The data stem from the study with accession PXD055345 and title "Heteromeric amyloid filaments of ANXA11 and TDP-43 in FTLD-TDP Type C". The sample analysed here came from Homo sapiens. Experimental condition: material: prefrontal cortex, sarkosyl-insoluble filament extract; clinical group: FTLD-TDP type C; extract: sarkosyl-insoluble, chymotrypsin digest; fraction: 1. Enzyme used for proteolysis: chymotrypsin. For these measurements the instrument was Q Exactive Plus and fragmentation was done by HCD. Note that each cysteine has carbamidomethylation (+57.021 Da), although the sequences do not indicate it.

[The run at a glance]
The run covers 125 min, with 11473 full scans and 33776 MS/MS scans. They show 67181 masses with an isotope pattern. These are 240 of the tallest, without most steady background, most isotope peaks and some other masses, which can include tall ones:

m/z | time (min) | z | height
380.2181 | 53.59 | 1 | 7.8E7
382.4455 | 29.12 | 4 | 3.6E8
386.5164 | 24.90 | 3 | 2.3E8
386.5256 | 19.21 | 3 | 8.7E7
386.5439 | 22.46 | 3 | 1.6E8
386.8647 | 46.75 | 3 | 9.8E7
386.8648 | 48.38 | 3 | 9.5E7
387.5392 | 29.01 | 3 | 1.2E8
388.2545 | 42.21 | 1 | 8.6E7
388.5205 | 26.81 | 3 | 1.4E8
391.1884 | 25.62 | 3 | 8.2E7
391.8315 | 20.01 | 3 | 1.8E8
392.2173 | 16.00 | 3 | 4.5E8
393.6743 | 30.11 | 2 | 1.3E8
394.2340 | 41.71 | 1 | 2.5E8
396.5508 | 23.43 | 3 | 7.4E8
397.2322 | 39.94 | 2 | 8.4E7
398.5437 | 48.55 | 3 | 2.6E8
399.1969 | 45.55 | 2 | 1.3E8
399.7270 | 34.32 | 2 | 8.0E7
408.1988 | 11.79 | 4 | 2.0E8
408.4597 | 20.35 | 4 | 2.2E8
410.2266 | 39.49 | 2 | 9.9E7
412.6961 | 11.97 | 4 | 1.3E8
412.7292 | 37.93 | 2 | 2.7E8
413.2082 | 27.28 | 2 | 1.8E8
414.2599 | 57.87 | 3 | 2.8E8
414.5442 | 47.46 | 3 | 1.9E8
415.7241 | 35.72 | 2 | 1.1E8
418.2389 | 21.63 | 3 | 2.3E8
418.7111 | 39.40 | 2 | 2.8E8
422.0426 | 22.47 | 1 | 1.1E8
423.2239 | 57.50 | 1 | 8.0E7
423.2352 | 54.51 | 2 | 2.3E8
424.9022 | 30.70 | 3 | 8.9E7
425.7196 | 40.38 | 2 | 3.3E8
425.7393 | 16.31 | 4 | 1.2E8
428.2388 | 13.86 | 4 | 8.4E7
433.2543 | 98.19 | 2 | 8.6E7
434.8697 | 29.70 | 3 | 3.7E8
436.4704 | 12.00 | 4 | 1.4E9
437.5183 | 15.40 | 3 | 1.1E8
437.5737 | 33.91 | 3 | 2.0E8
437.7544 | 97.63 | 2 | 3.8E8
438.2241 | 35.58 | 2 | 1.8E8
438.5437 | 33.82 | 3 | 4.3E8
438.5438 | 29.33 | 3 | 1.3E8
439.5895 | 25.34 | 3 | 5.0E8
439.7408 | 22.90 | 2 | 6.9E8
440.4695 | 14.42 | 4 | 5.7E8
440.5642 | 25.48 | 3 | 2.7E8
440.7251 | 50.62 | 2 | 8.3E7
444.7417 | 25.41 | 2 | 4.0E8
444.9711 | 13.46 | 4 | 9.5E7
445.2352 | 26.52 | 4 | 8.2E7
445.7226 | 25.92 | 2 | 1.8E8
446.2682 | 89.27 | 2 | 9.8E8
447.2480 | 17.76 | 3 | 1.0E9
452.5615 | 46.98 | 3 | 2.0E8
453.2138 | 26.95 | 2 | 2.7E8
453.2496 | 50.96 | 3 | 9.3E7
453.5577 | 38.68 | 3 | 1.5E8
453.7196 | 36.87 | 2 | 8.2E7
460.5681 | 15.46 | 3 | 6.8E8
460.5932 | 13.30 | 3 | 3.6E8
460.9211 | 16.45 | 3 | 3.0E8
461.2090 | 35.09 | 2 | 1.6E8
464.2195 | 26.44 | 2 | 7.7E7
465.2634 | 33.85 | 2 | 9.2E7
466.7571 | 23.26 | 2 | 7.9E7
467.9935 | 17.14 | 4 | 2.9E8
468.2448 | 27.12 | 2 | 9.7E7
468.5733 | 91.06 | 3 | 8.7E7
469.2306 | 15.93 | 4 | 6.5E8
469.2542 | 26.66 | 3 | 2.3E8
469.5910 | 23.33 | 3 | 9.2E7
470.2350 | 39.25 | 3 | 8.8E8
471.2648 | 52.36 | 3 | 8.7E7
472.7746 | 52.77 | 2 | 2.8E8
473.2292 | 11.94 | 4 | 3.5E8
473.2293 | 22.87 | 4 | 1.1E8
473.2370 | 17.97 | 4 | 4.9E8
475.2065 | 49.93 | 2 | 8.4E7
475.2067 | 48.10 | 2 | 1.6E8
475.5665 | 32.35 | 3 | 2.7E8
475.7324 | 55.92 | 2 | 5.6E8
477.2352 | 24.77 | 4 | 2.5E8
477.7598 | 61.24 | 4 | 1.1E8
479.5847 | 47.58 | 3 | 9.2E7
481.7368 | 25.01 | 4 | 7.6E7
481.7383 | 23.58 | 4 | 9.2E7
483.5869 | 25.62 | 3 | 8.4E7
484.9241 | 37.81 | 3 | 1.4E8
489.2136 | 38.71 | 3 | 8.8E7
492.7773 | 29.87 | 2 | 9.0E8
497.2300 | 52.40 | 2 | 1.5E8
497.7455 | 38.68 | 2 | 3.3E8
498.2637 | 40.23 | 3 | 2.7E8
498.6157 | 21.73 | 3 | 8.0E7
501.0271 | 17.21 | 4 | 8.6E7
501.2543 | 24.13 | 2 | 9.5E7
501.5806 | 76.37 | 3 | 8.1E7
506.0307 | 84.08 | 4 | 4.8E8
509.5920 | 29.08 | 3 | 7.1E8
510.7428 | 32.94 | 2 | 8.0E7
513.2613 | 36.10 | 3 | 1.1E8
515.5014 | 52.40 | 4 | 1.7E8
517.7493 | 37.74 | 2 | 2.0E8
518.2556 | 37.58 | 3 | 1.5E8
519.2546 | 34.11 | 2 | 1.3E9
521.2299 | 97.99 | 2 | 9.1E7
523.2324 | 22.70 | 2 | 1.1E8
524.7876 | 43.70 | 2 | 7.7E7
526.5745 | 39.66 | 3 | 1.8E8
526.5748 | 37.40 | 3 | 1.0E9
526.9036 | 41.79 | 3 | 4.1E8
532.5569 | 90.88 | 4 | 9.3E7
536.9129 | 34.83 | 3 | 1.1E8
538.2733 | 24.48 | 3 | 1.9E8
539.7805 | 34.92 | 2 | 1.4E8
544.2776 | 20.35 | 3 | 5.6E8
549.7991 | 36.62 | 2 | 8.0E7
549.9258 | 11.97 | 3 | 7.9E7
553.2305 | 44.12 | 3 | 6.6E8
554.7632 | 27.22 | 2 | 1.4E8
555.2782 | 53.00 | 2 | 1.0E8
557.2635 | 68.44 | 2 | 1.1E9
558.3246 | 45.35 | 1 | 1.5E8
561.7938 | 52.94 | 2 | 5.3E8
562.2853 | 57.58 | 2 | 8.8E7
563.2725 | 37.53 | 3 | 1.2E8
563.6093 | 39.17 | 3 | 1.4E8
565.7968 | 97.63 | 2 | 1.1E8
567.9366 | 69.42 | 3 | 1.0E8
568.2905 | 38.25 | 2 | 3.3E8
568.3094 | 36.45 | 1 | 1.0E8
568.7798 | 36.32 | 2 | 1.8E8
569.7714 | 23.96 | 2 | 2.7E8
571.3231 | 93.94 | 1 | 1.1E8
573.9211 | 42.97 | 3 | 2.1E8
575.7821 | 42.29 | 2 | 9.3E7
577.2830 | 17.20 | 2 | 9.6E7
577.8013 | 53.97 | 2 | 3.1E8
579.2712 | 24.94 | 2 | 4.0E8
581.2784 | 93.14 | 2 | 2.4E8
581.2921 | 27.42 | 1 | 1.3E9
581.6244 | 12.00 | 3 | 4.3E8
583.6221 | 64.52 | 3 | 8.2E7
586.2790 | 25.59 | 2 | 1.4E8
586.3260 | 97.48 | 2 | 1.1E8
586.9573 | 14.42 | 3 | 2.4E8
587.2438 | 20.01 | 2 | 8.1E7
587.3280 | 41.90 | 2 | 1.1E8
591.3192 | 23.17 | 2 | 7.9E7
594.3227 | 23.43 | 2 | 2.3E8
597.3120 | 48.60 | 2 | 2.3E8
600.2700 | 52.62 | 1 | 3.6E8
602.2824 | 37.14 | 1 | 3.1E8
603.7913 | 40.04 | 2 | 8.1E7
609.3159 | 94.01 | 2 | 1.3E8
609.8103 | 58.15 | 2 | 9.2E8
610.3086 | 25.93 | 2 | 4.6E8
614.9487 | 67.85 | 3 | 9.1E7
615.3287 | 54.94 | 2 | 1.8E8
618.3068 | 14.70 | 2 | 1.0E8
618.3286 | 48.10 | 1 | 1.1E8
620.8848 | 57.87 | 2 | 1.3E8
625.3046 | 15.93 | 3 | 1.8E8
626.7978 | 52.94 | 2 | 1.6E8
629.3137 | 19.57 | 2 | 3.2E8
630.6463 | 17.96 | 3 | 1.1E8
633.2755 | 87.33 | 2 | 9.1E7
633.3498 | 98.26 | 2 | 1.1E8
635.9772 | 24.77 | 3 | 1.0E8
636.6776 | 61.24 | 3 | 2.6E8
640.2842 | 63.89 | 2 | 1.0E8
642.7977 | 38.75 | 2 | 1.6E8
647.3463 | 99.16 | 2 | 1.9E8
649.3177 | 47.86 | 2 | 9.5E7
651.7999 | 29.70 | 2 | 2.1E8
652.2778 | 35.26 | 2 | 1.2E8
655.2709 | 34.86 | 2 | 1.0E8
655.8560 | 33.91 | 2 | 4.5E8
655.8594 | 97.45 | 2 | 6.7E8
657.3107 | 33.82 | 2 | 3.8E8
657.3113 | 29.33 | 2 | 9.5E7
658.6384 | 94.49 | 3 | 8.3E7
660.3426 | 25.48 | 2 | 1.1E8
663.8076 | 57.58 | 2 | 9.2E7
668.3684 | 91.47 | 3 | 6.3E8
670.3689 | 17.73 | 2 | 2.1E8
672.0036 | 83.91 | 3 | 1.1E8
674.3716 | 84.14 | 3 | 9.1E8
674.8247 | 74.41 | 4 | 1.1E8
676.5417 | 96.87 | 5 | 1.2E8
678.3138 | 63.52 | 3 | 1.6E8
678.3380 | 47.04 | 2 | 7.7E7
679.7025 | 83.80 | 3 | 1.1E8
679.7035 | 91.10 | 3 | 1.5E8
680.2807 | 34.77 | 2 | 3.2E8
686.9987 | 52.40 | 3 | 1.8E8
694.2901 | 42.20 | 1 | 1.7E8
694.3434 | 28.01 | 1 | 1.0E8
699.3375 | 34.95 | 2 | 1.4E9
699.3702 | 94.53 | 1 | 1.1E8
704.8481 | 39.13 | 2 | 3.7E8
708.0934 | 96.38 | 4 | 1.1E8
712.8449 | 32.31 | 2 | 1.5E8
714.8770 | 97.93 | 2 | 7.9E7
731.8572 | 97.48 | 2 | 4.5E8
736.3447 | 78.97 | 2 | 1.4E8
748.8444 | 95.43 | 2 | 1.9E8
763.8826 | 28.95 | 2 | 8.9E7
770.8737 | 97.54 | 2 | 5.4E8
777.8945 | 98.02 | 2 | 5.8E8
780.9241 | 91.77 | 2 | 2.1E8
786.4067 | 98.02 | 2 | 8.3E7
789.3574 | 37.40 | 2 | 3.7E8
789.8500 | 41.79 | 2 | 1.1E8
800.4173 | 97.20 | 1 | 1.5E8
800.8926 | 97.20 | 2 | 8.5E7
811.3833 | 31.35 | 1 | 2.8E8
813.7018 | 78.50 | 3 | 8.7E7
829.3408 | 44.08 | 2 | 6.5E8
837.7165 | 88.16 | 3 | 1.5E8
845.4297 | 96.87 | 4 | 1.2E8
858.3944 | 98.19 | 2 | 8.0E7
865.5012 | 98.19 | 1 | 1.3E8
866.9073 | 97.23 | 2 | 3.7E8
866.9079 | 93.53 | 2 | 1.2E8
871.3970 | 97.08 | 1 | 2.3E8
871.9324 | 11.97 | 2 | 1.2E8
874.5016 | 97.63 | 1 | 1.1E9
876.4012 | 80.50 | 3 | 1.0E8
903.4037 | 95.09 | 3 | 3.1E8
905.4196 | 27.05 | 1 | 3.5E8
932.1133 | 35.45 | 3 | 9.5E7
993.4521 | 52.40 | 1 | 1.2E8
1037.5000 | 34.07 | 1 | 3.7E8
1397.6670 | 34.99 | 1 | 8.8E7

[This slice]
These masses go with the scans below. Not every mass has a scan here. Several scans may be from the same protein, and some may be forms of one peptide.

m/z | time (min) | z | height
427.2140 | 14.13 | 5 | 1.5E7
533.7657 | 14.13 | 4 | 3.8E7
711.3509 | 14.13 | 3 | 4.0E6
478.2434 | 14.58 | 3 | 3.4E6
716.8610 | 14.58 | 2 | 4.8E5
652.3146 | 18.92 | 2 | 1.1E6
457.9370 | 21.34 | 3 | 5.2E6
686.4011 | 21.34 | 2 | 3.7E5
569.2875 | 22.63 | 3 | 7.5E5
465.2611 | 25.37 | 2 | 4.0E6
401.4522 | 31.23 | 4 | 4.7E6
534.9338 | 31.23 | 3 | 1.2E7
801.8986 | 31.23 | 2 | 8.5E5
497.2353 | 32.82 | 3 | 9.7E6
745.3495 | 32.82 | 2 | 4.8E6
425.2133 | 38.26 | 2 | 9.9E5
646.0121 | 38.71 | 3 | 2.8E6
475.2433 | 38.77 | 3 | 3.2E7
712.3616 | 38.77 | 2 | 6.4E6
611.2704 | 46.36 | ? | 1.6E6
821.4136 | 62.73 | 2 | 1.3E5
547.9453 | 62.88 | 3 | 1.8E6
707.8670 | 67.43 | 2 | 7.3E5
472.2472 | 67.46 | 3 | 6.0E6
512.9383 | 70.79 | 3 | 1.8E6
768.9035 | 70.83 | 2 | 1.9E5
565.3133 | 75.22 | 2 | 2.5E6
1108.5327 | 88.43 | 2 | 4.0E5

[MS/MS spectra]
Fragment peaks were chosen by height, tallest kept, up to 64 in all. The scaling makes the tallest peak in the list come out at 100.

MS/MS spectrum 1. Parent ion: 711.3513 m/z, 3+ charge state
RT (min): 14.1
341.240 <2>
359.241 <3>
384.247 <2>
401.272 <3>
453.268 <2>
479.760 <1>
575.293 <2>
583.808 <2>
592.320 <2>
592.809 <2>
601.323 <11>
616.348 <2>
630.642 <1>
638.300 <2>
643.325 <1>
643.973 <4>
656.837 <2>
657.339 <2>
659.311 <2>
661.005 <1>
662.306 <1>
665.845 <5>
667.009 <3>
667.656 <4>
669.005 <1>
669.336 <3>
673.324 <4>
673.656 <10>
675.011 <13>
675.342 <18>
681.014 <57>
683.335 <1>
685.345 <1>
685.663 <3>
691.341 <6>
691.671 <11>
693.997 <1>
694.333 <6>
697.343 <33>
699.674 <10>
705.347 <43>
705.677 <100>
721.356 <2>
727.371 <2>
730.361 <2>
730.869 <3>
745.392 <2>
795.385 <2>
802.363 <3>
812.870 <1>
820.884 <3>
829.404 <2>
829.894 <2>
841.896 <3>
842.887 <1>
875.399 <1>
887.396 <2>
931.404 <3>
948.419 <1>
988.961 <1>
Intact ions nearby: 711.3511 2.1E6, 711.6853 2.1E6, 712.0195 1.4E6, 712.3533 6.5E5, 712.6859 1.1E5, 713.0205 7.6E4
Likeliest peptide: RARCEEESRGREGAERAL
Probability correct: 90%
Other candidates: n/a
Marked peaks: [(359.241, "y(3) +RAL"), (616.348, "y(6) +GAE"), (745.392, "y(7) +E"), (479.760, "y(9)²⁺ +GR"), (601.323, "y(11)²⁺ +SR"), (665.845, "y(12)²⁺ +E"), (730.361, "y(13)²⁺ +E"), (384.247, "b(3) +RAR"), (673.324, "b(5) +CE"), (802.363, "b(6) +E"), (931.404, "b(7) +E"), (694.333, "b(11)²⁺"), (887.396, "b(15)²⁺"), (727.371, "y(7)-H2O"), (592.320, "y(11)-H2O²⁺"), (592.809, "y(11)-NH3²⁺"), (656.837, "y(12)-H2O²⁺"), (657.339, "y(12)-NH3²⁺"), (721.356, "y(13)-H2O²⁺"), (705.347, "prec-H2O³⁺"), (705.677, "prec-NH3³⁺"), (730.869, "y(13)²⁺+i")]

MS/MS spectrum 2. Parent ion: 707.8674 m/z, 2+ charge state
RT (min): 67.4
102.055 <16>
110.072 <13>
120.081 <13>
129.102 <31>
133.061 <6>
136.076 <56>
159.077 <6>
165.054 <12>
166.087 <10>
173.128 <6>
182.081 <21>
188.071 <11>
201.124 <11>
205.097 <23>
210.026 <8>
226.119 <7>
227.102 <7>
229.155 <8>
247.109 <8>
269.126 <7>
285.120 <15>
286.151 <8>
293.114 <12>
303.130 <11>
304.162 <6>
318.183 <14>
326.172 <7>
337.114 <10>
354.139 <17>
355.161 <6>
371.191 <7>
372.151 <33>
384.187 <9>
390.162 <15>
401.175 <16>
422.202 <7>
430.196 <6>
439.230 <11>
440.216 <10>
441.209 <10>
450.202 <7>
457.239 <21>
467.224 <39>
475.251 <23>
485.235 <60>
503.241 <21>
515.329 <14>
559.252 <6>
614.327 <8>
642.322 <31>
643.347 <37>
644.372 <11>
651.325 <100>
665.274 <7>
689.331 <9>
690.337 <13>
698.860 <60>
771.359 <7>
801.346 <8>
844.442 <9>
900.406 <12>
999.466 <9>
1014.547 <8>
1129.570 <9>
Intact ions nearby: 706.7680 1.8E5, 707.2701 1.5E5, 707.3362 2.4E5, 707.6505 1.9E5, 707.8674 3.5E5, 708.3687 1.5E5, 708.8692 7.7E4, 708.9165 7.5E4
Likeliest peptide: ERDGLAEEVQRL
Probability correct: 99%
Other candidates: n/a
Marked peaks: [(515.329, "y(4)"), (644.372, "y(5) +E"), (844.442, "y(7) +AE"), (1014.547, "y(9) +GL"), (1129.570, "y(10) +D"), (643.347, "y(11)²⁺ +R"), (286.151, "b(2) +ER"), (401.175, "b(3) +D"), (642.322, "b(6) +GLA"), (771.359, "b(7) +E"), (900.406, "b(8) +E"), (999.466, "b(9) +V"), (269.126, "b(2)-NH3"), (102.055, "a(1)"), (614.327, "a(6)"), (698.860, "prec-H2O²⁺"), (371.191, "int GLAE")]

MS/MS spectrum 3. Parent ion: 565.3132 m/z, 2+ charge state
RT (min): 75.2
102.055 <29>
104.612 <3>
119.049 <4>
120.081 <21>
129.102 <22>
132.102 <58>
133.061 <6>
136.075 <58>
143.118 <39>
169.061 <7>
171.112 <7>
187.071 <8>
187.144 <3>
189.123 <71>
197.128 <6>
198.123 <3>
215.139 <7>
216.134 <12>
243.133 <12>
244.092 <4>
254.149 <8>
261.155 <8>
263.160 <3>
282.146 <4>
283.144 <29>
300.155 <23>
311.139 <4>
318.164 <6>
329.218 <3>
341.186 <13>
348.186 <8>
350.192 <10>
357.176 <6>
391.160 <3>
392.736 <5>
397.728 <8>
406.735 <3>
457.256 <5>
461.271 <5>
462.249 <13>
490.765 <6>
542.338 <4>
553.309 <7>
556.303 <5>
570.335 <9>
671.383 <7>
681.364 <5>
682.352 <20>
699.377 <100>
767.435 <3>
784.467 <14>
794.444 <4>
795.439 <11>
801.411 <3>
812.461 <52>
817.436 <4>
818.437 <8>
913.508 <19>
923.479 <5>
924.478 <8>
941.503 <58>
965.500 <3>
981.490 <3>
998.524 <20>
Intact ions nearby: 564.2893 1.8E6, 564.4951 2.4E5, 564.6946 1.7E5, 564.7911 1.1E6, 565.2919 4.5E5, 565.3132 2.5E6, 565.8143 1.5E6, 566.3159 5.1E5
Likeliest peptide: QARTIEIEGL
Probability correct: 99%
Other candidates: n/a
Marked peaks: [(132.102, "y(1) +L"), (189.123, "y(2) +G"), (318.164, "y(3) +E"), (570.335, "b(5)"), (699.377, "b(6) +E"), (350.192, "b(6)²⁺"), (812.461, "b(7) +I"), (406.735, "b(7)²⁺"), (941.503, "b(8) +E"), (998.524, "b(9) +G"), (171.112, "y(2)-H2O"), (300.155, "y(3)-H2O"), (553.309, "b(5)-NH3"), (681.364, "b(6)-H2O"), (682.352, "b(6)-NH3"), (341.186, "b(6)-H2O²⁺"), (794.444, "b(7)-H2O"), (795.439, "b(7)-NH3"), (397.728, "b(7)-H2O²⁺"), (924.478, "b(8)-NH3"), (462.249, "b(8)-H2O²⁺"), (981.490, "b(9)-NH3"), (490.765, "b(9)-H2O²⁺"), (542.338, "a(5)"), (671.383, "a(6)"), (784.467, "a(7)"), (913.508, "a(8)"), (556.303, "prec-H2O²⁺"), (169.061, "int EG-H2O"), (187.071, "int EG"), (187.144, "int TI-CO"), (197.128, "int TI-H2O"), (215.139, "int TI"), (243.133, "int IE"), (102.055, "immonium E")]

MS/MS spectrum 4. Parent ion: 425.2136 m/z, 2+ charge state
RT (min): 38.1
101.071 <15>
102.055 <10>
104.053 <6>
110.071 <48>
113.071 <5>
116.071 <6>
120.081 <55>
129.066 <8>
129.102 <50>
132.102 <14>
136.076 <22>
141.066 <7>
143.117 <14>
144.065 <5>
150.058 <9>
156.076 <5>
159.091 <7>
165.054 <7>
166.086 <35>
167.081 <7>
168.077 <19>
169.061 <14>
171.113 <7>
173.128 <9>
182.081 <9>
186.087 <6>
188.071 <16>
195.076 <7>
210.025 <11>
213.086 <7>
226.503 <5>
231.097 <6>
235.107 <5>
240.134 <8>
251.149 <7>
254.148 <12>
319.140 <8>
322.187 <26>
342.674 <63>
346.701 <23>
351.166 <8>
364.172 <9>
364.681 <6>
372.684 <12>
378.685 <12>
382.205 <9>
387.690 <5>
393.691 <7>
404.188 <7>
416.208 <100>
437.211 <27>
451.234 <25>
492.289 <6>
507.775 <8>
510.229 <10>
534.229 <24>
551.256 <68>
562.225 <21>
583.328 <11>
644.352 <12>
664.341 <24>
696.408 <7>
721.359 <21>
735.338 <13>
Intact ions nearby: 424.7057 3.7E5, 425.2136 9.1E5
Likeliest peptide: QGLNDRF
Probability correct: 98%
Other candidates: n/a
Marked peaks: [(166.086, "y(1) +F"), (322.187, "y(2) +R"), (437.211, "y(3) +D"), (551.256, "y(4) +N"), (664.341, "y(5) +L"), (721.359, "y(6) +G"), (186.087, "b(2) +QG"), (342.674, "b(6)²⁺"), (534.229, "y(4)-NH3"), (168.077, "b(2)-H2O"), (169.061, "b(2)-NH3"), (510.229, "b(5)-H2O"), (101.071, "a(1)"), (416.208, "prec-H2O²⁺"), (143.117, "int GL-CO"), (171.113, "int GL"), (120.081, "immonium F")]

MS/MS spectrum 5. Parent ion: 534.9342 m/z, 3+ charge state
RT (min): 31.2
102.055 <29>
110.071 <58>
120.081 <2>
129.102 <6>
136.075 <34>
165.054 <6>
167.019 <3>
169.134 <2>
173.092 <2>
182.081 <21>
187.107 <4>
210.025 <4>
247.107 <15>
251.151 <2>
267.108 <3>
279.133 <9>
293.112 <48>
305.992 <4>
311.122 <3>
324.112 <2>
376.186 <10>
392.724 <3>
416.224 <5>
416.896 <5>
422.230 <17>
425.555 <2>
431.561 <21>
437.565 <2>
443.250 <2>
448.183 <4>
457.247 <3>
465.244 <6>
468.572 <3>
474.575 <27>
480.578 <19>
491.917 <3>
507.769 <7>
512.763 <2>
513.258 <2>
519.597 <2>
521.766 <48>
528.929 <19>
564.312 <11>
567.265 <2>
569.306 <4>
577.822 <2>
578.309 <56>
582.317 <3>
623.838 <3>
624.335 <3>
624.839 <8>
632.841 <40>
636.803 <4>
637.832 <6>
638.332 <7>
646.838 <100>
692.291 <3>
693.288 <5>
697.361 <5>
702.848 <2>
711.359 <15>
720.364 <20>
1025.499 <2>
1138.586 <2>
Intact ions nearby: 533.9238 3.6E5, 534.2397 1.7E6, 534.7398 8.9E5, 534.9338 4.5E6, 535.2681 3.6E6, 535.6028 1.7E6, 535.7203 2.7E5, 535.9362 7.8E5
Likeliest peptide: EAIRASREEIHEY
Probability correct: 99%
Other candidates: n/a
Marked peaks: [(182.081, "y(1) +Y"), (311.122, "y(2) +E"), (448.183, "y(3) +H"), (567.265, "y(9)²⁺"), (491.917, "y(12)³⁺ +AIR"), (392.724, "b(7)²⁺"), (457.247, "b(8)²⁺ +E"), (521.766, "b(9)²⁺ +E"), (578.309, "b(10)²⁺ +I"), (646.838, "b(11)²⁺ +H"), (711.359, "b(12)²⁺ +E"), (293.112, "y(2)-H2O"), (636.803, "y(10)-NH3²⁺"), (1025.499, "b(9)-NH3"), (512.763, "b(9)-H2O²⁺"), (513.258, "b(9)-NH3²⁺"), (1138.586, "b(10)-NH3"), (569.306, "b(10)-H2O²⁺"), (637.832, "b(11)-H2O²⁺"), (702.848, "b(12)-NH3²⁺"), (102.055, "a(1)"), (173.092, "a(2)"), (528.929, "prec-H2O³⁺"), (251.151, "int IH"), (267.108, "int HE"), (110.071, "immonium H"), (136.075, "immonium Y"), (638.332, "b(11)-H2O²⁺+i")]

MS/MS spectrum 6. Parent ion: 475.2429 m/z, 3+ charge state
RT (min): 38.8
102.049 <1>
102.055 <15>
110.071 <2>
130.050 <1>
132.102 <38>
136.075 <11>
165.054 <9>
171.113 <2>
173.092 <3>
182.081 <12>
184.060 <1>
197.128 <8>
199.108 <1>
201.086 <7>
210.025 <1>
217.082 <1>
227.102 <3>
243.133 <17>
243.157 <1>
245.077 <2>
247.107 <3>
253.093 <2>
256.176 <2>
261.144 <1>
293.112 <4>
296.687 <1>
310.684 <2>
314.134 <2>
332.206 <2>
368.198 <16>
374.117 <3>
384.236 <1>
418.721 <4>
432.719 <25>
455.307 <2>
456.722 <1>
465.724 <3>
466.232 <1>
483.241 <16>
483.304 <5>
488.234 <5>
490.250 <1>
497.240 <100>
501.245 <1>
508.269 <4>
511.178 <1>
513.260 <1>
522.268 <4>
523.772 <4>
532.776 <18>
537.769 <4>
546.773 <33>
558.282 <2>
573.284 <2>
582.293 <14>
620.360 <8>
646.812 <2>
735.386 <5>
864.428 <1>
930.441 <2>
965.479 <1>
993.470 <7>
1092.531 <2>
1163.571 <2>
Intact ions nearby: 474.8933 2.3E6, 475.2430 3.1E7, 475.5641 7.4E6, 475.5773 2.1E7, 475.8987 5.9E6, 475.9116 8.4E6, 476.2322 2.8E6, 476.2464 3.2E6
Likeliest peptide: VRQVHDEEVAEL
Probability correct: 99%
Other candidates: n/a
Marked peaks: [(132.102, "y(1) +L"), (261.144, "y(2) +E"), (256.176, "b(2) +VR"), (384.236, "b(3) +Q"), (483.304, "b(4) +V"), (620.360, "b(5) +H"), (310.684, "b(5)²⁺"), (735.386, "b(6) +D"), (368.198, "b(6)²⁺"), (864.428, "b(7) +E"), (432.719, "b(7)²⁺"), (993.470, "b(8) +E"), (497.240, "b(8)²⁺"), (1092.531, "b(9) +V"), (546.773, "b(9)²⁺"), (1163.571, "b(10) +A"), (582.293, "b(10)²⁺"), (646.812, "b(11)²⁺ +E"), (243.133, "y(2)-H2O"), (488.234, "b(8)-H2O²⁺"), (537.769, "b(9)-H2O²⁺"), (573.284, "b(10)-H2O²⁺"), (455.307, "a(4)"), (965.479, "a(8)"), (171.113, "int VA"), (173.092, "int AE-CO"), (201.086, "int AE"), (217.082, "int DE-CO"), (245.077, "int DE"), (253.093, "int HD"), (374.117, "int DEE"), (511.178, "int HDEE"), (102.055, "immonium E"), (110.071, "immonium H")]

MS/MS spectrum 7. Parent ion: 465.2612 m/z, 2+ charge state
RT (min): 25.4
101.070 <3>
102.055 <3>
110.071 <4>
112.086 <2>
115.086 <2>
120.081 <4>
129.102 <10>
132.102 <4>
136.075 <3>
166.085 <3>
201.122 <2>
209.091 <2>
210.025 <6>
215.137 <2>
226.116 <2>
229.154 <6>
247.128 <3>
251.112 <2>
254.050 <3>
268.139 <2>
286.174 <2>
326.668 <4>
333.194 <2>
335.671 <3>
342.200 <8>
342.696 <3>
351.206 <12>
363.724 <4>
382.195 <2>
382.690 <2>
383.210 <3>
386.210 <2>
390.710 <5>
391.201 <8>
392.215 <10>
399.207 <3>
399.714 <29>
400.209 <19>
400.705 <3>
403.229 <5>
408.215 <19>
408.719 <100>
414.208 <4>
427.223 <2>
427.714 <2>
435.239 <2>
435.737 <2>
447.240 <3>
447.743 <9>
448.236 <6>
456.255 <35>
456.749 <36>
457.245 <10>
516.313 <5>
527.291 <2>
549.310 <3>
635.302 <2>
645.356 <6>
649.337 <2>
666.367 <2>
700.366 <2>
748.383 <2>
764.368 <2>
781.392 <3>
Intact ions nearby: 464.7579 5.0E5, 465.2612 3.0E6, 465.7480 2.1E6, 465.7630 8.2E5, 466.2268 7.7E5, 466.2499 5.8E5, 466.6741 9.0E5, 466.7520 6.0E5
Likeliest peptide: QRELRDL
Probability correct: 99%
Other candidates: n/a
Marked peaks: [(132.102, "y(1) +L"), (247.128, "y(2) +D"), (403.229, "y(3) +R"), (516.313, "y(4) +L"), (645.356, "y(5) +E"), (414.208, "b(3) +QRE"), (527.291, "b(4) +L"), (342.200, "b(5)²⁺ +R"), (399.714, "b(6)²⁺ +D"), (268.139, "b(2)-NH3"), (666.367, "b(5)-NH3"), (333.194, "b(5)-H2O²⁺"), (781.392, "b(6)-NH3"), (390.710, "b(6)-H2O²⁺"), (391.201, "b(6)-NH3²⁺"), (101.070, "a(1)"), (386.210, "a(3)"), (456.255, "prec-H2O²⁺"), (456.749, "prec-NH3²⁺"), (102.055, "immonium E"), (112.086, "immonium R-NH3")]

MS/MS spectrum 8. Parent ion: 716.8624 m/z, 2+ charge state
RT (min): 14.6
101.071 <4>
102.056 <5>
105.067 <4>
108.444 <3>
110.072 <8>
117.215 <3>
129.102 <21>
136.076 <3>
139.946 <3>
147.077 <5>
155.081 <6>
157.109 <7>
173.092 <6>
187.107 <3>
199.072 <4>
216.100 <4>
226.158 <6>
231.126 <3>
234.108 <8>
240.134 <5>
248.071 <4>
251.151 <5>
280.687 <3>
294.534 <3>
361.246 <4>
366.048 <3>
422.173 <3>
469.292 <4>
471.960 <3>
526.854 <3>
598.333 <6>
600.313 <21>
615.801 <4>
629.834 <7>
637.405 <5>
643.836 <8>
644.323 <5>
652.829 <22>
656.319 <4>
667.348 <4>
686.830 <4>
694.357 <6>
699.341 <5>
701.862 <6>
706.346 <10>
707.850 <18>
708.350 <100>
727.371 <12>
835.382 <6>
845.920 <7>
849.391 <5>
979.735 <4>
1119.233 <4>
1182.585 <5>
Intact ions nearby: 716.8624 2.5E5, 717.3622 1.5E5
Likeliest peptide: RAQLEEASSARSQ
Probability correct: 85%
Other candidates: n/a
Marked peaks: [(147.077, "y(1) +Q"), (234.108, "y(2) +S"), (706.346, "y(7)"), (835.382, "y(8) +E"), (469.292, "b(4)"), (598.333, "b(5) +E"), (727.371, "b(6) +E"), (600.313, "b(11)²⁺"), (643.836, "b(12)²⁺ +S"), (216.100, "y(2)-H2O"), (1182.585, "b(11)-NH3"), (707.850, "prec-H2O²⁺"), (708.350, "prec-NH3²⁺"), (101.071, "immonium Q"), (102.056, "immonium E")]

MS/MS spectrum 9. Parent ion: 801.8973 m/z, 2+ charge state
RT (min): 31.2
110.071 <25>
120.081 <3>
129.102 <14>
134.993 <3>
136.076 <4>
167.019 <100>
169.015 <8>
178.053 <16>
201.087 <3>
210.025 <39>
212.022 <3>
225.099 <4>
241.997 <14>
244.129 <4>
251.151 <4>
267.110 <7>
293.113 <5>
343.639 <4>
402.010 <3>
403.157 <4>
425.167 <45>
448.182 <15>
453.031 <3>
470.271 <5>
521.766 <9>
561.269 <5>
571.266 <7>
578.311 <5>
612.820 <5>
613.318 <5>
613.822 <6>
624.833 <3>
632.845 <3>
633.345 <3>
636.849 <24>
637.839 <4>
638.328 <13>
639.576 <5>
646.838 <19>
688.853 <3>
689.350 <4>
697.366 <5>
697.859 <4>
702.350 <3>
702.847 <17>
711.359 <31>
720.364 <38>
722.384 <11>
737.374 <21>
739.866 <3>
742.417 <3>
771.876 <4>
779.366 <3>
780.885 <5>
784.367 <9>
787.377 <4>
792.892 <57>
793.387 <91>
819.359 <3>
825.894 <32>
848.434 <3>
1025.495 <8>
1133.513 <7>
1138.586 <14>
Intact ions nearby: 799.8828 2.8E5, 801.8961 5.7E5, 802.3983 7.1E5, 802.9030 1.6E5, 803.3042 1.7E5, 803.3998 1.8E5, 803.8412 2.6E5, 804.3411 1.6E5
Same neutral mass as scan 5, in a different charge state and at about the same time. Shared peaks include scan 5's b(9)²⁺, b(10)²⁺, b(11)²⁺, b(12)²⁺ and y(3).
Likeliest peptide: EAIRASREEIHEY
Probability correct: 99%
Other candidates: n/a
Marked peaks: [(448.182, "y(3) +HEY"), (561.269, "y(4) +I"), (1133.513, "y(9)"), (737.374, "y(12)²⁺ +AIR"), (201.087, "b(2) +EA"), (470.271, "b(4) +IR"), (521.766, "b(9)²⁺"), (578.311, "b(10)²⁺ +I"), (646.838, "b(11)²⁺ +H"), (711.359, "b(12)²⁺ +E"), (293.113, "y(2)-H2O"), (1025.495, "b(9)-NH3"), (1138.586, "b(10)-NH3"), (637.839, "b(11)-H2O²⁺"), (638.328, "b(11)-NH3²⁺"), (702.350, "b(12)-H2O²⁺"), (702.847, "b(12)-NH3²⁺"), (792.892, "prec-H2O²⁺"), (793.387, "prec-NH3²⁺"), (251.151, "int IH"), (267.110, "int HE"), (110.071, "immonium H"), (136.076, "immonium Y")]

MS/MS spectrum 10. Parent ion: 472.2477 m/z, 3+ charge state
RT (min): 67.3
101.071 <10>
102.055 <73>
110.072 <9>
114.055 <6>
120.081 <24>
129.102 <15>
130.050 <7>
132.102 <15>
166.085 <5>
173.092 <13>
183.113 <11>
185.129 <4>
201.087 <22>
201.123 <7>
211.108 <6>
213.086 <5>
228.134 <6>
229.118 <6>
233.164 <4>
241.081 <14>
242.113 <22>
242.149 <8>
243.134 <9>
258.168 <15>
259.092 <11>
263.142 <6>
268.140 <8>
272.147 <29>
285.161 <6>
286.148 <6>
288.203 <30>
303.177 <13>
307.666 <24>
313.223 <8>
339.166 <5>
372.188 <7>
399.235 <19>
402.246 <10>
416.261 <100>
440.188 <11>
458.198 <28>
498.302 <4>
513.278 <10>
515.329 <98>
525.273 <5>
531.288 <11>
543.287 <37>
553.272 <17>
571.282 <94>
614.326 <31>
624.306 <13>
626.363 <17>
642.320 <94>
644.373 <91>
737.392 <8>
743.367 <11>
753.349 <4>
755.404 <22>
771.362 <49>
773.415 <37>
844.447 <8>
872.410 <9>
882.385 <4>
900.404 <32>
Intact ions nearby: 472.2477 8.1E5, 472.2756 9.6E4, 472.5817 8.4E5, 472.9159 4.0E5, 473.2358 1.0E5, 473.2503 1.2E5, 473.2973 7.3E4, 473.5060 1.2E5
Same neutral mass as scan 2, in a different charge state and at about the same time. Recurring here: that scan's b(2), b(6), b(7), b(8), y(4), y(5) and y(7).
Likeliest peptide: ERDGLAEEVQRL
Probability correct: 99%
Other candidates: n/a
Marked peaks: [(132.102, "y(1) +L"), (288.203, "y(2) +R"), (416.261, "y(3) +Q"), (515.329, "y(4) +V"), (258.168, "y(4)²⁺"), (644.373, "y(5) +E"), (773.415, "y(6) +E"), (844.447, "y(7) +A"), (286.148, "b(2) +ER"), (458.198, "b(4) +DG"), (571.282, "b(5) +L"), (642.320, "b(6) +A"), (771.362, "b(7) +E"), (900.404, "b(8) +E"), (399.235, "y(3)-NH3"), (498.302, "y(4)-NH3"), (626.363, "y(5)-H2O"), (755.404, "y(6)-H2O"), (268.140, "b(2)-H2O"), (440.188, "b(4)-H2O"), (553.272, "b(5)-H2O"), (624.306, "b(6)-H2O"), (753.349, "b(7)-H2O"), (102.055, "a(1)"), (543.287, "a(5)"), (614.326, "a(6)"), (743.367, "a(7)"), (872.410, "a(8)"), (173.092, "int AE-CO"), (185.129, "int LA"), (201.087, "int AE"), (201.123, "int EV-CO"), (211.108, "int EV-H2O"), (228.134, "int VQ"), (229.118, "int EV"), (241.081, "int EE-H2O"), (242.149, "int GLA"), (259.092, "int EE"), (513.278, "int EVQR"), (101.071, "immonium Q")]

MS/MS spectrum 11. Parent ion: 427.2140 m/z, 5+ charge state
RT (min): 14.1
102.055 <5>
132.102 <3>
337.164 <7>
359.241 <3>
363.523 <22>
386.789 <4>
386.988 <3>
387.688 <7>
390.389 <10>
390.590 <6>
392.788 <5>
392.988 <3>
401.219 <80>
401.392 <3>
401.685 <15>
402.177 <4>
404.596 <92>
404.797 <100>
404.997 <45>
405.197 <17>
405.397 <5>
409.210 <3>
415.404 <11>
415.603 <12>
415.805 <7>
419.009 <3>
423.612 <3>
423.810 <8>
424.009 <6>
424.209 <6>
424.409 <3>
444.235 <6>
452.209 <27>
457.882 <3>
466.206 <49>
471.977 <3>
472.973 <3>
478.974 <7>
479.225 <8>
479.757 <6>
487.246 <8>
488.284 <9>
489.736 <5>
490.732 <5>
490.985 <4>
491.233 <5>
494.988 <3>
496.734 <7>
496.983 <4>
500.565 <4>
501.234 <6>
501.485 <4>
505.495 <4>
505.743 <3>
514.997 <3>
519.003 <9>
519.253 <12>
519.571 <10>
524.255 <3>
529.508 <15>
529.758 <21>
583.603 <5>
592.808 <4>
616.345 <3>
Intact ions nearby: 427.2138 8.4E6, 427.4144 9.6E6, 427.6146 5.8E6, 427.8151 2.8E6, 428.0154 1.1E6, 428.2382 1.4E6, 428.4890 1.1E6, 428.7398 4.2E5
Same neutral mass as scan 1, in a different charge state and at about the same time. Shared peaks include scan 1's y(3), y(6) and y(9)²⁺.
Likeliest peptide: RARCEEESRGREGAERAL
Probability correct: 99%
Other candidates: n/a
Marked peaks: [(132.102, "y(1) +L"), (359.241, "y(3) +RA"), (488.284, "y(4) +E"), (616.345, "y(6) +GA"), (479.757, "y(9)²⁺ +GRE"), (401.219, "y(11)³⁺ +SR"), (444.235, "y(12)³⁺ +E"), (487.246, "y(13)³⁺ +E"), (583.603, "y(15)³⁺ +CE"), (337.164, "b(5)²⁺"), (401.685, "b(6)²⁺ +E"), (466.206, "b(7)²⁺ +E"), (592.808, "y(11)-NH3²⁺"), (423.612, "prec-H2O⁵⁺"), (423.810, "prec-NH3⁵⁺"), (102.055, "immonium E"), (424.009, "prec-NH3⁵⁺+i"), (424.209, "prec-NH3⁵⁺+2i"), (424.409, "prec-NH3⁵⁺+3i")]

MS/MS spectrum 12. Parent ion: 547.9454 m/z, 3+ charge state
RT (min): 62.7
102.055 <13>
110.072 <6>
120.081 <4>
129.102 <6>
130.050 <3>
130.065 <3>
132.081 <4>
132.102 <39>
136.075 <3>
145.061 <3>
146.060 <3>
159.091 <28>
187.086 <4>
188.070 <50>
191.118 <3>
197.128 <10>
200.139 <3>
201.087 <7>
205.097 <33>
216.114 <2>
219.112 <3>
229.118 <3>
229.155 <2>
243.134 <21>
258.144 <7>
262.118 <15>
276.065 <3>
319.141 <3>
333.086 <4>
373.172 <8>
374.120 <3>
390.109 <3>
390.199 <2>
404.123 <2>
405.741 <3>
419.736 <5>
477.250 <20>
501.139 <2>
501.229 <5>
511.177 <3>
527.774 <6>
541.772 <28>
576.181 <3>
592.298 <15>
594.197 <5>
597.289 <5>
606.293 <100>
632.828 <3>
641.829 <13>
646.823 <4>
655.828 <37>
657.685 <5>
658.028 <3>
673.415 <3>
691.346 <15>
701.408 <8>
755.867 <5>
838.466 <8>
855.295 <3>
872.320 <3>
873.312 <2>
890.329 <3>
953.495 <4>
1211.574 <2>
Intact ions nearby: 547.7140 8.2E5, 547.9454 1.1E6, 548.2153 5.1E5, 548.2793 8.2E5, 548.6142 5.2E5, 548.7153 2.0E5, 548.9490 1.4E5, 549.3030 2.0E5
Against scan 6, the neutral mass is about 218.11 Da heavier. Recurring here: that scan's y(1). Moved by the same mass, divided by the ion's charge: that scan's b(4) to 701.408 (b(6) here), b(5) to 838.466 (b(7) here), b(5)²⁺ to 419.736 (b(7)²⁺ here), b(6) to 953.495 (b(8) here), b(6)²⁺ to 477.250 (b(8)²⁺ here).
Likeliest peptide: AFVRQVHDEEVAEL
Probability correct: 99%
Other candidates: n/a
Marked peaks: [(132.102, "y(1) +L"), (219.112, "b(2) +AF"), (701.408, "b(6)"), (838.466, "b(7) +H"), (419.736, "b(7)²⁺"), (953.495, "b(8) +D"), (477.250, "b(8)²⁺"), (541.772, "b(9)²⁺ +E"), (1211.574, "b(10) +E"), (606.293, "b(10)²⁺"), (655.828, "b(11)²⁺ +V"), (691.346, "b(12)²⁺ +A"), (755.867, "b(13)²⁺ +E"), (243.134, "y(2)-H2O"), (597.289, "b(10)-H2O²⁺"), (646.823, "b(11)-H2O²⁺"), (191.118, "a(2)"), (673.415, "a(6)"), (201.087, "int AE"), (229.118, "int EV"), (374.120, "int DEE"), (511.177, "int HDEE"), (102.055, "immonium E"), (110.072, "immonium H"), (120.081, "immonium F")]

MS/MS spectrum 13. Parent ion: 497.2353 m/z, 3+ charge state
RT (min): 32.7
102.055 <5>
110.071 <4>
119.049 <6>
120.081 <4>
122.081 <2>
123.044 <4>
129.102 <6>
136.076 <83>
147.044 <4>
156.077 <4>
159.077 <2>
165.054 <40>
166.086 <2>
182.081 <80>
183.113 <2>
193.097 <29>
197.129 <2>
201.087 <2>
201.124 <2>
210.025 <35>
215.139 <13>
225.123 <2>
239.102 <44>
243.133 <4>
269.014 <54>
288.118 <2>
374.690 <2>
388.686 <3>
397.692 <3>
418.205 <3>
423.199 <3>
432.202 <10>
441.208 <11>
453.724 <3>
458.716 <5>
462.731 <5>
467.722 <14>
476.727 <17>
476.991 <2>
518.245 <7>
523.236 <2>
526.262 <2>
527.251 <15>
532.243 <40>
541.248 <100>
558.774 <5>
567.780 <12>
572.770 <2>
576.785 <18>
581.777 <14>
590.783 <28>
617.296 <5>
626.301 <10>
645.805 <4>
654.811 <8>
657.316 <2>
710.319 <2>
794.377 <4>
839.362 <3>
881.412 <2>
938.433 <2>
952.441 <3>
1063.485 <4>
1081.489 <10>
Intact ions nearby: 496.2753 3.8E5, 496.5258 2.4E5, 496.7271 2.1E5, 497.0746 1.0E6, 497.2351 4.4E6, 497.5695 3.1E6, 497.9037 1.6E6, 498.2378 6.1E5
Likeliest peptide: ELEERHSAEVAGY
Probability correct: 99%
Other candidates: n/a
Marked peaks: [(182.081, "y(1) +Y"), (239.102, "y(2) +G"), (243.133, "b(2) +EL"), (657.316, "b(5) +EER"), (794.377, "b(6) +H"), (397.692, "b(6)²⁺"), (881.412, "b(7) +S"), (441.208, "b(7)²⁺"), (952.441, "b(8) +A"), (476.727, "b(8)²⁺"), (1081.489, "b(9) +E"), (541.248, "b(9)²⁺"), (590.783, "b(10)²⁺ +V"), (626.301, "b(11)²⁺ +A"), (654.811, "b(12)²⁺ +G"), (225.123, "b(2)-H2O"), (388.686, "b(6)-H2O²⁺"), (432.202, "b(7)-H2O²⁺"), (467.722, "b(8)-H2O²⁺"), (1063.485, "b(9)-H2O"), (532.243, "b(9)-H2O²⁺"), (581.777, "b(10)-H2O²⁺"), (617.296, "b(11)-H2O²⁺"), (645.805, "b(12)-H2O²⁺"), (102.055, "a(1)"), (215.139, "a(2)"), (159.077, "int SA"), (201.087, "int AE"), (288.118, "int SAE"), (110.071, "immonium H"), (136.076, "immonium Y")]

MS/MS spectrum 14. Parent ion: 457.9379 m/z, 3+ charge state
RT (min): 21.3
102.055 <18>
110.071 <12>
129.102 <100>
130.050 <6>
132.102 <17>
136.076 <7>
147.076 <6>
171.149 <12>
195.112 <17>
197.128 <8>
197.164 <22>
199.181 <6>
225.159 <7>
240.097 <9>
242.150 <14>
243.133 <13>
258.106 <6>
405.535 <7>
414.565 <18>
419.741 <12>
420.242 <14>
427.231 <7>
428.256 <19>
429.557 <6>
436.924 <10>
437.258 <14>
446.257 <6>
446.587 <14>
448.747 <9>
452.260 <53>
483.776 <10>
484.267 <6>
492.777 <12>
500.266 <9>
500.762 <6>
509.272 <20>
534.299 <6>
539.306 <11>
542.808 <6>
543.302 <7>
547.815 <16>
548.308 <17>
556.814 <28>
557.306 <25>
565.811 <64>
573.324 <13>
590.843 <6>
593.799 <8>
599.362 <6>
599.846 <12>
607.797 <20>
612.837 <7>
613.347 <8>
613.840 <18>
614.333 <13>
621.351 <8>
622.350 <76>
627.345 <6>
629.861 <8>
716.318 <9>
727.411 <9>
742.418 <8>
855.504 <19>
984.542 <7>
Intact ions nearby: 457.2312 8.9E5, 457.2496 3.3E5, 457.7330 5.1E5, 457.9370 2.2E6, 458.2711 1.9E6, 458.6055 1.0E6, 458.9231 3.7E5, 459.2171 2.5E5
Likeliest peptide: KIIRTNEKEQL
Probability correct: 98%
Other candidates: n/a
Marked peaks: [(132.102, "y(1) +L"), (509.272, "y(8)²⁺"), (565.811, "y(9)²⁺ +I"), (622.350, "y(10)²⁺ +I"), (855.504, "b(7)"), (428.256, "b(7)²⁺"), (242.150, "y(2)-H2O"), (243.133, "y(2)-NH3"), (500.266, "y(4)-NH3"), (500.762, "y(8)-NH3²⁺"), (613.347, "y(10)-H2O²⁺"), (613.840, "y(10)-NH3²⁺"), (225.159, "b(2)-NH3"), (419.741, "b(7)-NH3²⁺"), (547.815, "b(9)-H2O²⁺"), (548.308, "b(9)-NH3²⁺"), (452.260, "prec-NH3³⁺"), (240.097, "int EQ-H2O"), (258.106, "int EQ"), (102.055, "immonium E")]

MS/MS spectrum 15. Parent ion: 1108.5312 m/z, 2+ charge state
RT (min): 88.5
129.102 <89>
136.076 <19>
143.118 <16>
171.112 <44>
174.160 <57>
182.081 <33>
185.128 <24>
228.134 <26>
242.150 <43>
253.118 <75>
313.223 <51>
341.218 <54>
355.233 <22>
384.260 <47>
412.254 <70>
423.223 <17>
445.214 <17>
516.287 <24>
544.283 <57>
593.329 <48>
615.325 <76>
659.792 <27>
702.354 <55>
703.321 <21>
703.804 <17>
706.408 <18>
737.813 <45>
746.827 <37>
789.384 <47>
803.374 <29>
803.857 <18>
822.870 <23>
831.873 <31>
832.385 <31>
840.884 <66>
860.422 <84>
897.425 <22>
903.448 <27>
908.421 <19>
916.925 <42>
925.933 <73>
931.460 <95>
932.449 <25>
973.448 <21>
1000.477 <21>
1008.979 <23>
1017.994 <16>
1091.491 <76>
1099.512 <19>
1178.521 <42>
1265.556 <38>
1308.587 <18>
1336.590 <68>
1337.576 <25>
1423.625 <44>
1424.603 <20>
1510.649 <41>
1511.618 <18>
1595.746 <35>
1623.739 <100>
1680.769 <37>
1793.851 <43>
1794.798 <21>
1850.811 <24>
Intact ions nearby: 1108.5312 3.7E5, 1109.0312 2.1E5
Likeliest peptide: SRSNVASSAACSSASSLGLGLAY
Probability correct: 99%
Other candidates: n/a
Marked peaks: [(182.081, "y(1) +Y"), (253.118, "y(2) +A"), (423.223, "y(4) +GL"), (593.329, "y(6) +GL"), (706.408, "y(7) +L"), (445.214, "b(4)"), (544.283, "b(5) +V"), (615.325, "b(6) +A"), (702.354, "b(7) +S"), (789.384, "b(8) +S"), (860.422, "b(9) +A"), (931.460, "b(10) +A"), (1091.491, "b(11) +C"), (1178.521, "b(12) +S"), (1265.556, "b(13) +S"), (1336.590, "b(14) +A"), (1423.625, "b(15) +S"), (1510.649, "b(16) +S"), (1623.739, "b(17) +L"), (1680.769, "b(18) +G"), (840.884, "b(18)²⁺"), (1793.851, "b(19) +L"), (897.425, "b(19)²⁺"), (925.933, "b(20)²⁺ +G"), (1017.994, "b(22)²⁺ +LA"), (659.792, "b(14)-H2O²⁺"), (703.804, "b(15)-NH3²⁺"), (746.827, "b(16)-H2O²⁺"), (803.374, "b(17)-H2O²⁺"), (803.857, "b(17)-NH3²⁺"), (831.873, "b(18)-H2O²⁺"), (916.925, "b(20)-H2O²⁺"), (516.287, "a(5)"), (1595.746, "a(17)"), (143.118, "int VA-CO"), (171.112, "int VA"), (185.128, "int LA"), (228.134, "int GLG"), (242.150, "int GLA"), (341.218, "int LGLG"), (355.233, "int LGLA"), (136.076, "immonium Y")]

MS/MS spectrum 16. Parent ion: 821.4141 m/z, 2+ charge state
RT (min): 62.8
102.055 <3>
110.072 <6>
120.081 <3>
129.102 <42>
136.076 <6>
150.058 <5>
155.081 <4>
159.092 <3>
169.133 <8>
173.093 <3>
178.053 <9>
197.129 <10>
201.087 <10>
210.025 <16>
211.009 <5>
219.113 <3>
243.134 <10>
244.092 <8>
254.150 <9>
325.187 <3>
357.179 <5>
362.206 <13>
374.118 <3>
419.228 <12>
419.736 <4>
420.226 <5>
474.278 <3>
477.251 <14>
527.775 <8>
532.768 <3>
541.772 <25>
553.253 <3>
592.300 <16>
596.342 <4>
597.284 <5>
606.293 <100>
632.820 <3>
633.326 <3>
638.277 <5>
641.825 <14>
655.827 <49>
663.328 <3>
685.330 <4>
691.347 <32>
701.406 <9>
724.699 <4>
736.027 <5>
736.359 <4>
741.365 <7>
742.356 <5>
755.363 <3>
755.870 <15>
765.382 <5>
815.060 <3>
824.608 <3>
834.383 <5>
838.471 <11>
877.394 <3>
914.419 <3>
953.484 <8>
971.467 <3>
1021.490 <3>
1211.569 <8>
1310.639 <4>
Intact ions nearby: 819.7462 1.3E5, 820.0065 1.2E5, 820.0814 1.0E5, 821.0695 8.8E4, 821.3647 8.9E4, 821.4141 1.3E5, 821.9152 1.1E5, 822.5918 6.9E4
The same neutral mass as scan 12, at another charge and at about the same time. The peaks in common include that scan's b(8), b(8)²⁺, b(9)²⁺, b(10), b(10)²⁺, b(11)²⁺, b(12)²⁺ and b(13)²⁺.
Likeliest peptide: AFVRQVHDEEVAEL
Probability correct: 99%
Other candidates: n/a
Marked peaks: [(219.113, "b(2) +AF"), (474.278, "b(4) +VR"), (701.406, "b(6) +QV"), (838.471, "b(7) +H"), (419.736, "b(7)²⁺"), (953.484, "b(8) +D"), (477.251, "b(8)²⁺"), (541.772, "b(9)²⁺ +E"), (1211.569, "b(10) +E"), (606.293, "b(10)²⁺"), (1310.639, "b(11) +V"), (655.827, "b(11)²⁺"), (691.347, "b(12)²⁺ +A"), (755.870, "b(13)²⁺ +E"), (243.134, "y(2)-H2O"), (532.768, "b(9)-H2O²⁺"), (597.284, "b(10)-H2O²⁺"), (173.093, "int AE-CO"), (201.087, "int AE"), (374.118, "int DEE"), (102.055, "immonium E"), (110.072, "immonium H"), (120.081, "immonium F")]

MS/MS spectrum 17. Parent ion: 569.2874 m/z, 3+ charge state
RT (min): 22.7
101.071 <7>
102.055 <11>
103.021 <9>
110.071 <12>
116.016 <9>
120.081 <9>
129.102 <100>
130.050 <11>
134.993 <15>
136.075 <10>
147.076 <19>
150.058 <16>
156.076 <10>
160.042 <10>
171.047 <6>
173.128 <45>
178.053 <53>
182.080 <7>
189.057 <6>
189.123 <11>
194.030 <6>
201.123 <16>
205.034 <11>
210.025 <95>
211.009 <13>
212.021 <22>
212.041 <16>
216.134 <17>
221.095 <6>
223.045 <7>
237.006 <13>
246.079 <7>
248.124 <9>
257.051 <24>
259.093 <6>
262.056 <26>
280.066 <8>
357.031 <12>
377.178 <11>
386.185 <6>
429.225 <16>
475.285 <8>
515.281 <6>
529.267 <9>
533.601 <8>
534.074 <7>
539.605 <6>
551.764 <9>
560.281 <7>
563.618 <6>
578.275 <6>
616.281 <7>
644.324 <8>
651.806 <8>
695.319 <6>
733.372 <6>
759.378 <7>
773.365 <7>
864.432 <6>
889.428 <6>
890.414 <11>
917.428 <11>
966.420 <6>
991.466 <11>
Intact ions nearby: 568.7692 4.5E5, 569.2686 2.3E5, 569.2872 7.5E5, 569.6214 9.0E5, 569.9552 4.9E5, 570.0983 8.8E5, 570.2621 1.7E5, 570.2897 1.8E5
Likeliest peptide: SLKKEEEEEEASKVA
Probability correct: 98%
Other candidates: n/a
Marked peaks: [(189.123, "y(2) +VA"), (475.285, "y(5) +ASK"), (733.372, "y(7) +EE"), (991.466, "y(9) +EE"), (201.123, "b(2) +SL"), (551.764, "b(9)²⁺"), (616.281, "b(10)²⁺ +E"), (651.806, "b(11)²⁺ +A"), (695.319, "b(12)²⁺ +S"), (759.378, "b(13)²⁺ +K"), (173.128, "a(2)"), (563.618, "prec-NH3³⁺"), (102.055, "immonium E")]

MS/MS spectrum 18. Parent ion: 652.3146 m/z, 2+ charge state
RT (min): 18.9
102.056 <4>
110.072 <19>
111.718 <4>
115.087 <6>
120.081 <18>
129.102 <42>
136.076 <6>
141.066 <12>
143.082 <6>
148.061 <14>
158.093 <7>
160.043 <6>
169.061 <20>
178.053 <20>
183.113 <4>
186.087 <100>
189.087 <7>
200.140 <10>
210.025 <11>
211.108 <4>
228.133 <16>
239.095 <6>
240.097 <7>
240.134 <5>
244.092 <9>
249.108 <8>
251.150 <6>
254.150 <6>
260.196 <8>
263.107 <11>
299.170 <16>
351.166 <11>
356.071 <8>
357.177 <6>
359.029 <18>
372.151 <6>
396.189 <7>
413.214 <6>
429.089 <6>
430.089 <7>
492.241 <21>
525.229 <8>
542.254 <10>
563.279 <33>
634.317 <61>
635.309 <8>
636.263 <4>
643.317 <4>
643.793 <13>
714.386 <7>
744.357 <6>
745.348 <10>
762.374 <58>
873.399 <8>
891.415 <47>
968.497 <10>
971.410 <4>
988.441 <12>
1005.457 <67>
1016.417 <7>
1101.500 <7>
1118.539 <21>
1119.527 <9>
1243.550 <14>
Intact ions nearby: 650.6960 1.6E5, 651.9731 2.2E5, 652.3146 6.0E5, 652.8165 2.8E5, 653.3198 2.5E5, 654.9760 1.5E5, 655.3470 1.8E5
Likeliest peptide: ANLNEQAARSTE
Probability correct: 99%
Other candidates: n/a
Marked peaks: [(148.061, "y(1) +E"), (249.108, "y(2) +T"), (492.241, "y(4) +RS"), (563.279, "y(5) +A"), (634.317, "y(6) +A"), (762.374, "y(7) +Q"), (891.415, "y(8) +E"), (1005.457, "y(9) +N"), (1118.539, "y(10) +L"), (186.087, "b(2) +AN"), (299.170, "b(3) +L"), (413.214, "b(4) +N"), (542.254, "b(5) +E"), (968.497, "b(9)"), (744.357, "y(7)-H2O"), (745.348, "y(7)-NH3"), (873.399, "y(8)-H2O"), (988.441, "y(9)-NH3"), (169.061, "b(2)-NH3"), (396.189, "b(4)-NH3"), (525.229, "b(5)-NH3"), (158.093, "a(2)"), (643.317, "prec-H2O²⁺"), (115.087, "int AA-CO"), (143.082, "int AA"), (189.087, "int ST"), (200.140, "int NL-CO"), (228.133, "int NL"), (244.092, "int NE"), (357.177, "int LNE"), (372.151, "int NEQ"), (102.056, "immonium E")]

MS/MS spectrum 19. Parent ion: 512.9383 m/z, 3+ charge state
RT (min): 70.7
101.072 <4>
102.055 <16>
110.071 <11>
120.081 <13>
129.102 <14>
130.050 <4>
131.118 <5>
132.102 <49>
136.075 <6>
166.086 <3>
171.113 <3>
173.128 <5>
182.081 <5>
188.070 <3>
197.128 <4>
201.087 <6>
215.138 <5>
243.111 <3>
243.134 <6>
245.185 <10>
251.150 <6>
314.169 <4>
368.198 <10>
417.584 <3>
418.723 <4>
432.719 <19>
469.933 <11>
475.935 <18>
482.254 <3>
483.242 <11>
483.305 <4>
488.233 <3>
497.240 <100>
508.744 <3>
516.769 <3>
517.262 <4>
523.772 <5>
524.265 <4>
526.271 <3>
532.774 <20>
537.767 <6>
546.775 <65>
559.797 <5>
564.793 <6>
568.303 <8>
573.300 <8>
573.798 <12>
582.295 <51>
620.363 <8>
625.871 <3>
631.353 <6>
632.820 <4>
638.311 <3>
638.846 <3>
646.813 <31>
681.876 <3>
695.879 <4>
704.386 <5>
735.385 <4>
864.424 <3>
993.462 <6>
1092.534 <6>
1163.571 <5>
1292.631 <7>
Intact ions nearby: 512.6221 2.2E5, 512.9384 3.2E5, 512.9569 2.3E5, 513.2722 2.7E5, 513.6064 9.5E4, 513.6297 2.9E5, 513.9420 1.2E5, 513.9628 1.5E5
Relative to scan 6, the neutral mass is about 113.09 Da heavier. Shared peaks include that scan's b(8), b(8)²⁺, b(9), b(9)²⁺, b(10), b(10)²⁺, b(11)²⁺ and y(1).
Likeliest peptide: VRQVHDEEVAELL
Probability correct: 99%
Other candidates: n/a
Marked peaks: [(132.102, "y(1) +L"), (245.185, "y(2) +L"), (483.305, "b(4)"), (620.363, "b(5) +H"), (735.385, "b(6) +D"), (368.198, "b(6)²⁺"), (864.424, "b(7) +E"), (432.719, "b(7)²⁺"), (993.462, "b(8) +E"), (497.240, "b(8)²⁺"), (1092.534, "b(9) +V"), (546.775, "b(9)²⁺"), (1163.571, "b(10) +A"), (582.295, "b(10)²⁺"), (1292.631, "b(11) +E"), (646.813, "b(11)²⁺"), (120.081, "b(2)-NH3²⁺"), (488.233, "b(8)-H2O²⁺"), (537.767, "b(9)-H2O²⁺"), (638.311, "b(11)-NH3²⁺"), (171.113, "int VA"), (201.087, "int AE"), (215.138, "int EL-CO"), (243.134, "int EL"), (314.169, "int AEL"), (101.072, "immonium Q"), (102.055, "immonium E"), (110.071, "immonium H")]

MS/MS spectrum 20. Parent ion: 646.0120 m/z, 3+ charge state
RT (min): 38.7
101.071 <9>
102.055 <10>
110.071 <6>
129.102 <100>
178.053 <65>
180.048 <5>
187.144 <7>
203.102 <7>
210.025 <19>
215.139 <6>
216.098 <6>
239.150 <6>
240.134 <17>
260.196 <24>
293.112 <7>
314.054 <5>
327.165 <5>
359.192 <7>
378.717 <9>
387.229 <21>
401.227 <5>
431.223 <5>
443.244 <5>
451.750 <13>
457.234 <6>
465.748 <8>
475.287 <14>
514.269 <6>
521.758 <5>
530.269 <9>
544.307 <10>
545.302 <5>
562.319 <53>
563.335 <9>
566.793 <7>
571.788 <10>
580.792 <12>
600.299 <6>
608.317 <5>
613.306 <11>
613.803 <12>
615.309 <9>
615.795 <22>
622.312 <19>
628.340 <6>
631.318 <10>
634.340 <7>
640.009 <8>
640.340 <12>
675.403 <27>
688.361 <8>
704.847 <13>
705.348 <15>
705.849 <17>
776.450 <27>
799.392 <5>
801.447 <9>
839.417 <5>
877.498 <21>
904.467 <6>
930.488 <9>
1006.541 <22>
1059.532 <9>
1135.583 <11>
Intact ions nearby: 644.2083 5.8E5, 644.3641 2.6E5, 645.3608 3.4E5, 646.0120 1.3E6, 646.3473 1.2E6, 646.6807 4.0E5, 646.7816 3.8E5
Likeliest peptide: KTEKSNIEETTISSQKI
Probability correct: 99%
Other candidates: n/a
Marked peaks: [(260.196, "y(2) +KI"), (475.287, "y(4) +SQ"), (562.319, "y(5) +S"), (675.403, "y(6) +I"), (776.450, "y(7) +T"), (877.498, "y(8) +T"), (1006.541, "y(9) +E"), (1135.583, "y(10) +E"), (904.467, "y(16)²⁺"), (359.192, "b(3) +KTE"), (688.361, "b(6) +KSN"), (801.447, "b(7) +I"), (401.227, "b(7)²⁺"), (930.488, "b(8) +E"), (465.748, "b(8)²⁺"), (1059.532, "b(9) +E"), (530.269, "b(9)²⁺"), (580.792, "b(10)²⁺ +T"), (631.318, "b(11)²⁺ +T"), (544.307, "y(5)-H2O"), (457.234, "b(8)-NH3²⁺"), (521.758, "b(9)-NH3²⁺"), (571.788, "b(10)-H2O²⁺"), (622.312, "b(11)-H2O²⁺"), (640.009, "prec-H2O³⁺"), (640.340, "prec-NH3³⁺"), (187.144, "int TI-CO"), (203.102, "int TT"), (215.139, "int TI"), (216.098, "int SQ"), (431.223, "int SSQK"), (101.071, "immonium Q"), (102.055, "immonium E")]

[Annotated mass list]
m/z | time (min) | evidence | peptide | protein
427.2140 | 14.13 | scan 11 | RARCEEESRGREGAERAL | INA
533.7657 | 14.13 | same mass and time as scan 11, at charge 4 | RARCEEESRGREGAERAL | INA
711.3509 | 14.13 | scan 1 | RARCEEESRGREGAERAL | INA
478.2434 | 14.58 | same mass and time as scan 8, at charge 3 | RAQLEEASSARSQ | INA
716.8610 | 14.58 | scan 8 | RAQLEEASSARSQ | INA
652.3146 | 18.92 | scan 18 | ANLNEQAARSTE | INA
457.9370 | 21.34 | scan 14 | KIIRTNEKEQL | INA
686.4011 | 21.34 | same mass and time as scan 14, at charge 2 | KIIRTNEKEQL | INA
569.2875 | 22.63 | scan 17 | SLKKEEEEEEASKVA | INA
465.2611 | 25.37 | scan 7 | QRELRDL | INA
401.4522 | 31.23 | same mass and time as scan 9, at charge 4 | EAIRASREEIHEY | INA
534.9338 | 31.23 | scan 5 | EAIRASREEIHEY | INA
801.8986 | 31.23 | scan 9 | EAIRASREEIHEY | INA
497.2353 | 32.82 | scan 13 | ELEERHSAEVAGY | INA
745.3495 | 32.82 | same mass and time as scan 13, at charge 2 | ELEERHSAEVAGY | INA
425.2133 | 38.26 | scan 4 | QGLNDRF | INA (or a close relative)
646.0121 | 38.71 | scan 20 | KTEKSNIEETTISSQKI | INA
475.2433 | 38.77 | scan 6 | VRQVHDEEVAEL | INA
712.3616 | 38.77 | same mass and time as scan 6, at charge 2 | VRQVHDEEVAEL | INA
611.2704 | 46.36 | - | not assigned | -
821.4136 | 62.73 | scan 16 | AFVRQVHDEEVAEL | INA
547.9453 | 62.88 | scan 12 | AFVRQVHDEEVAEL | INA
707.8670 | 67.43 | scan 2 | ERDGLAEEVQRL | INA
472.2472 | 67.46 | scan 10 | ERDGLAEEVQRL | INA
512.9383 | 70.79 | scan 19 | VRQVHDEEVAELL | INA
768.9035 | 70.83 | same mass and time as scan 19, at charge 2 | VRQVHDEEVAELL | INA
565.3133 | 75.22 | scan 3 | QARTIEIEGL | INA
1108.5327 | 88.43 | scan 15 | SRSNVASSAACSSASSLGLGLAY | INA

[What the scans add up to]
- Scans 1, 2, 3, 4, 5, 6, 7, 8, 9, 10, 11, 12, 13, 14, 15, 16, 17, 18, 19 and 20: 16 peptides of Alpha-internexin (INA, Q16352). These scans cover residues 44-66, 88-105, 144-163, 167-196, 225-239, 292-315, 320-329, 342-354, 445-459 and 483-499 of its 499 residues. 1 of the peptides could also come from a close relative.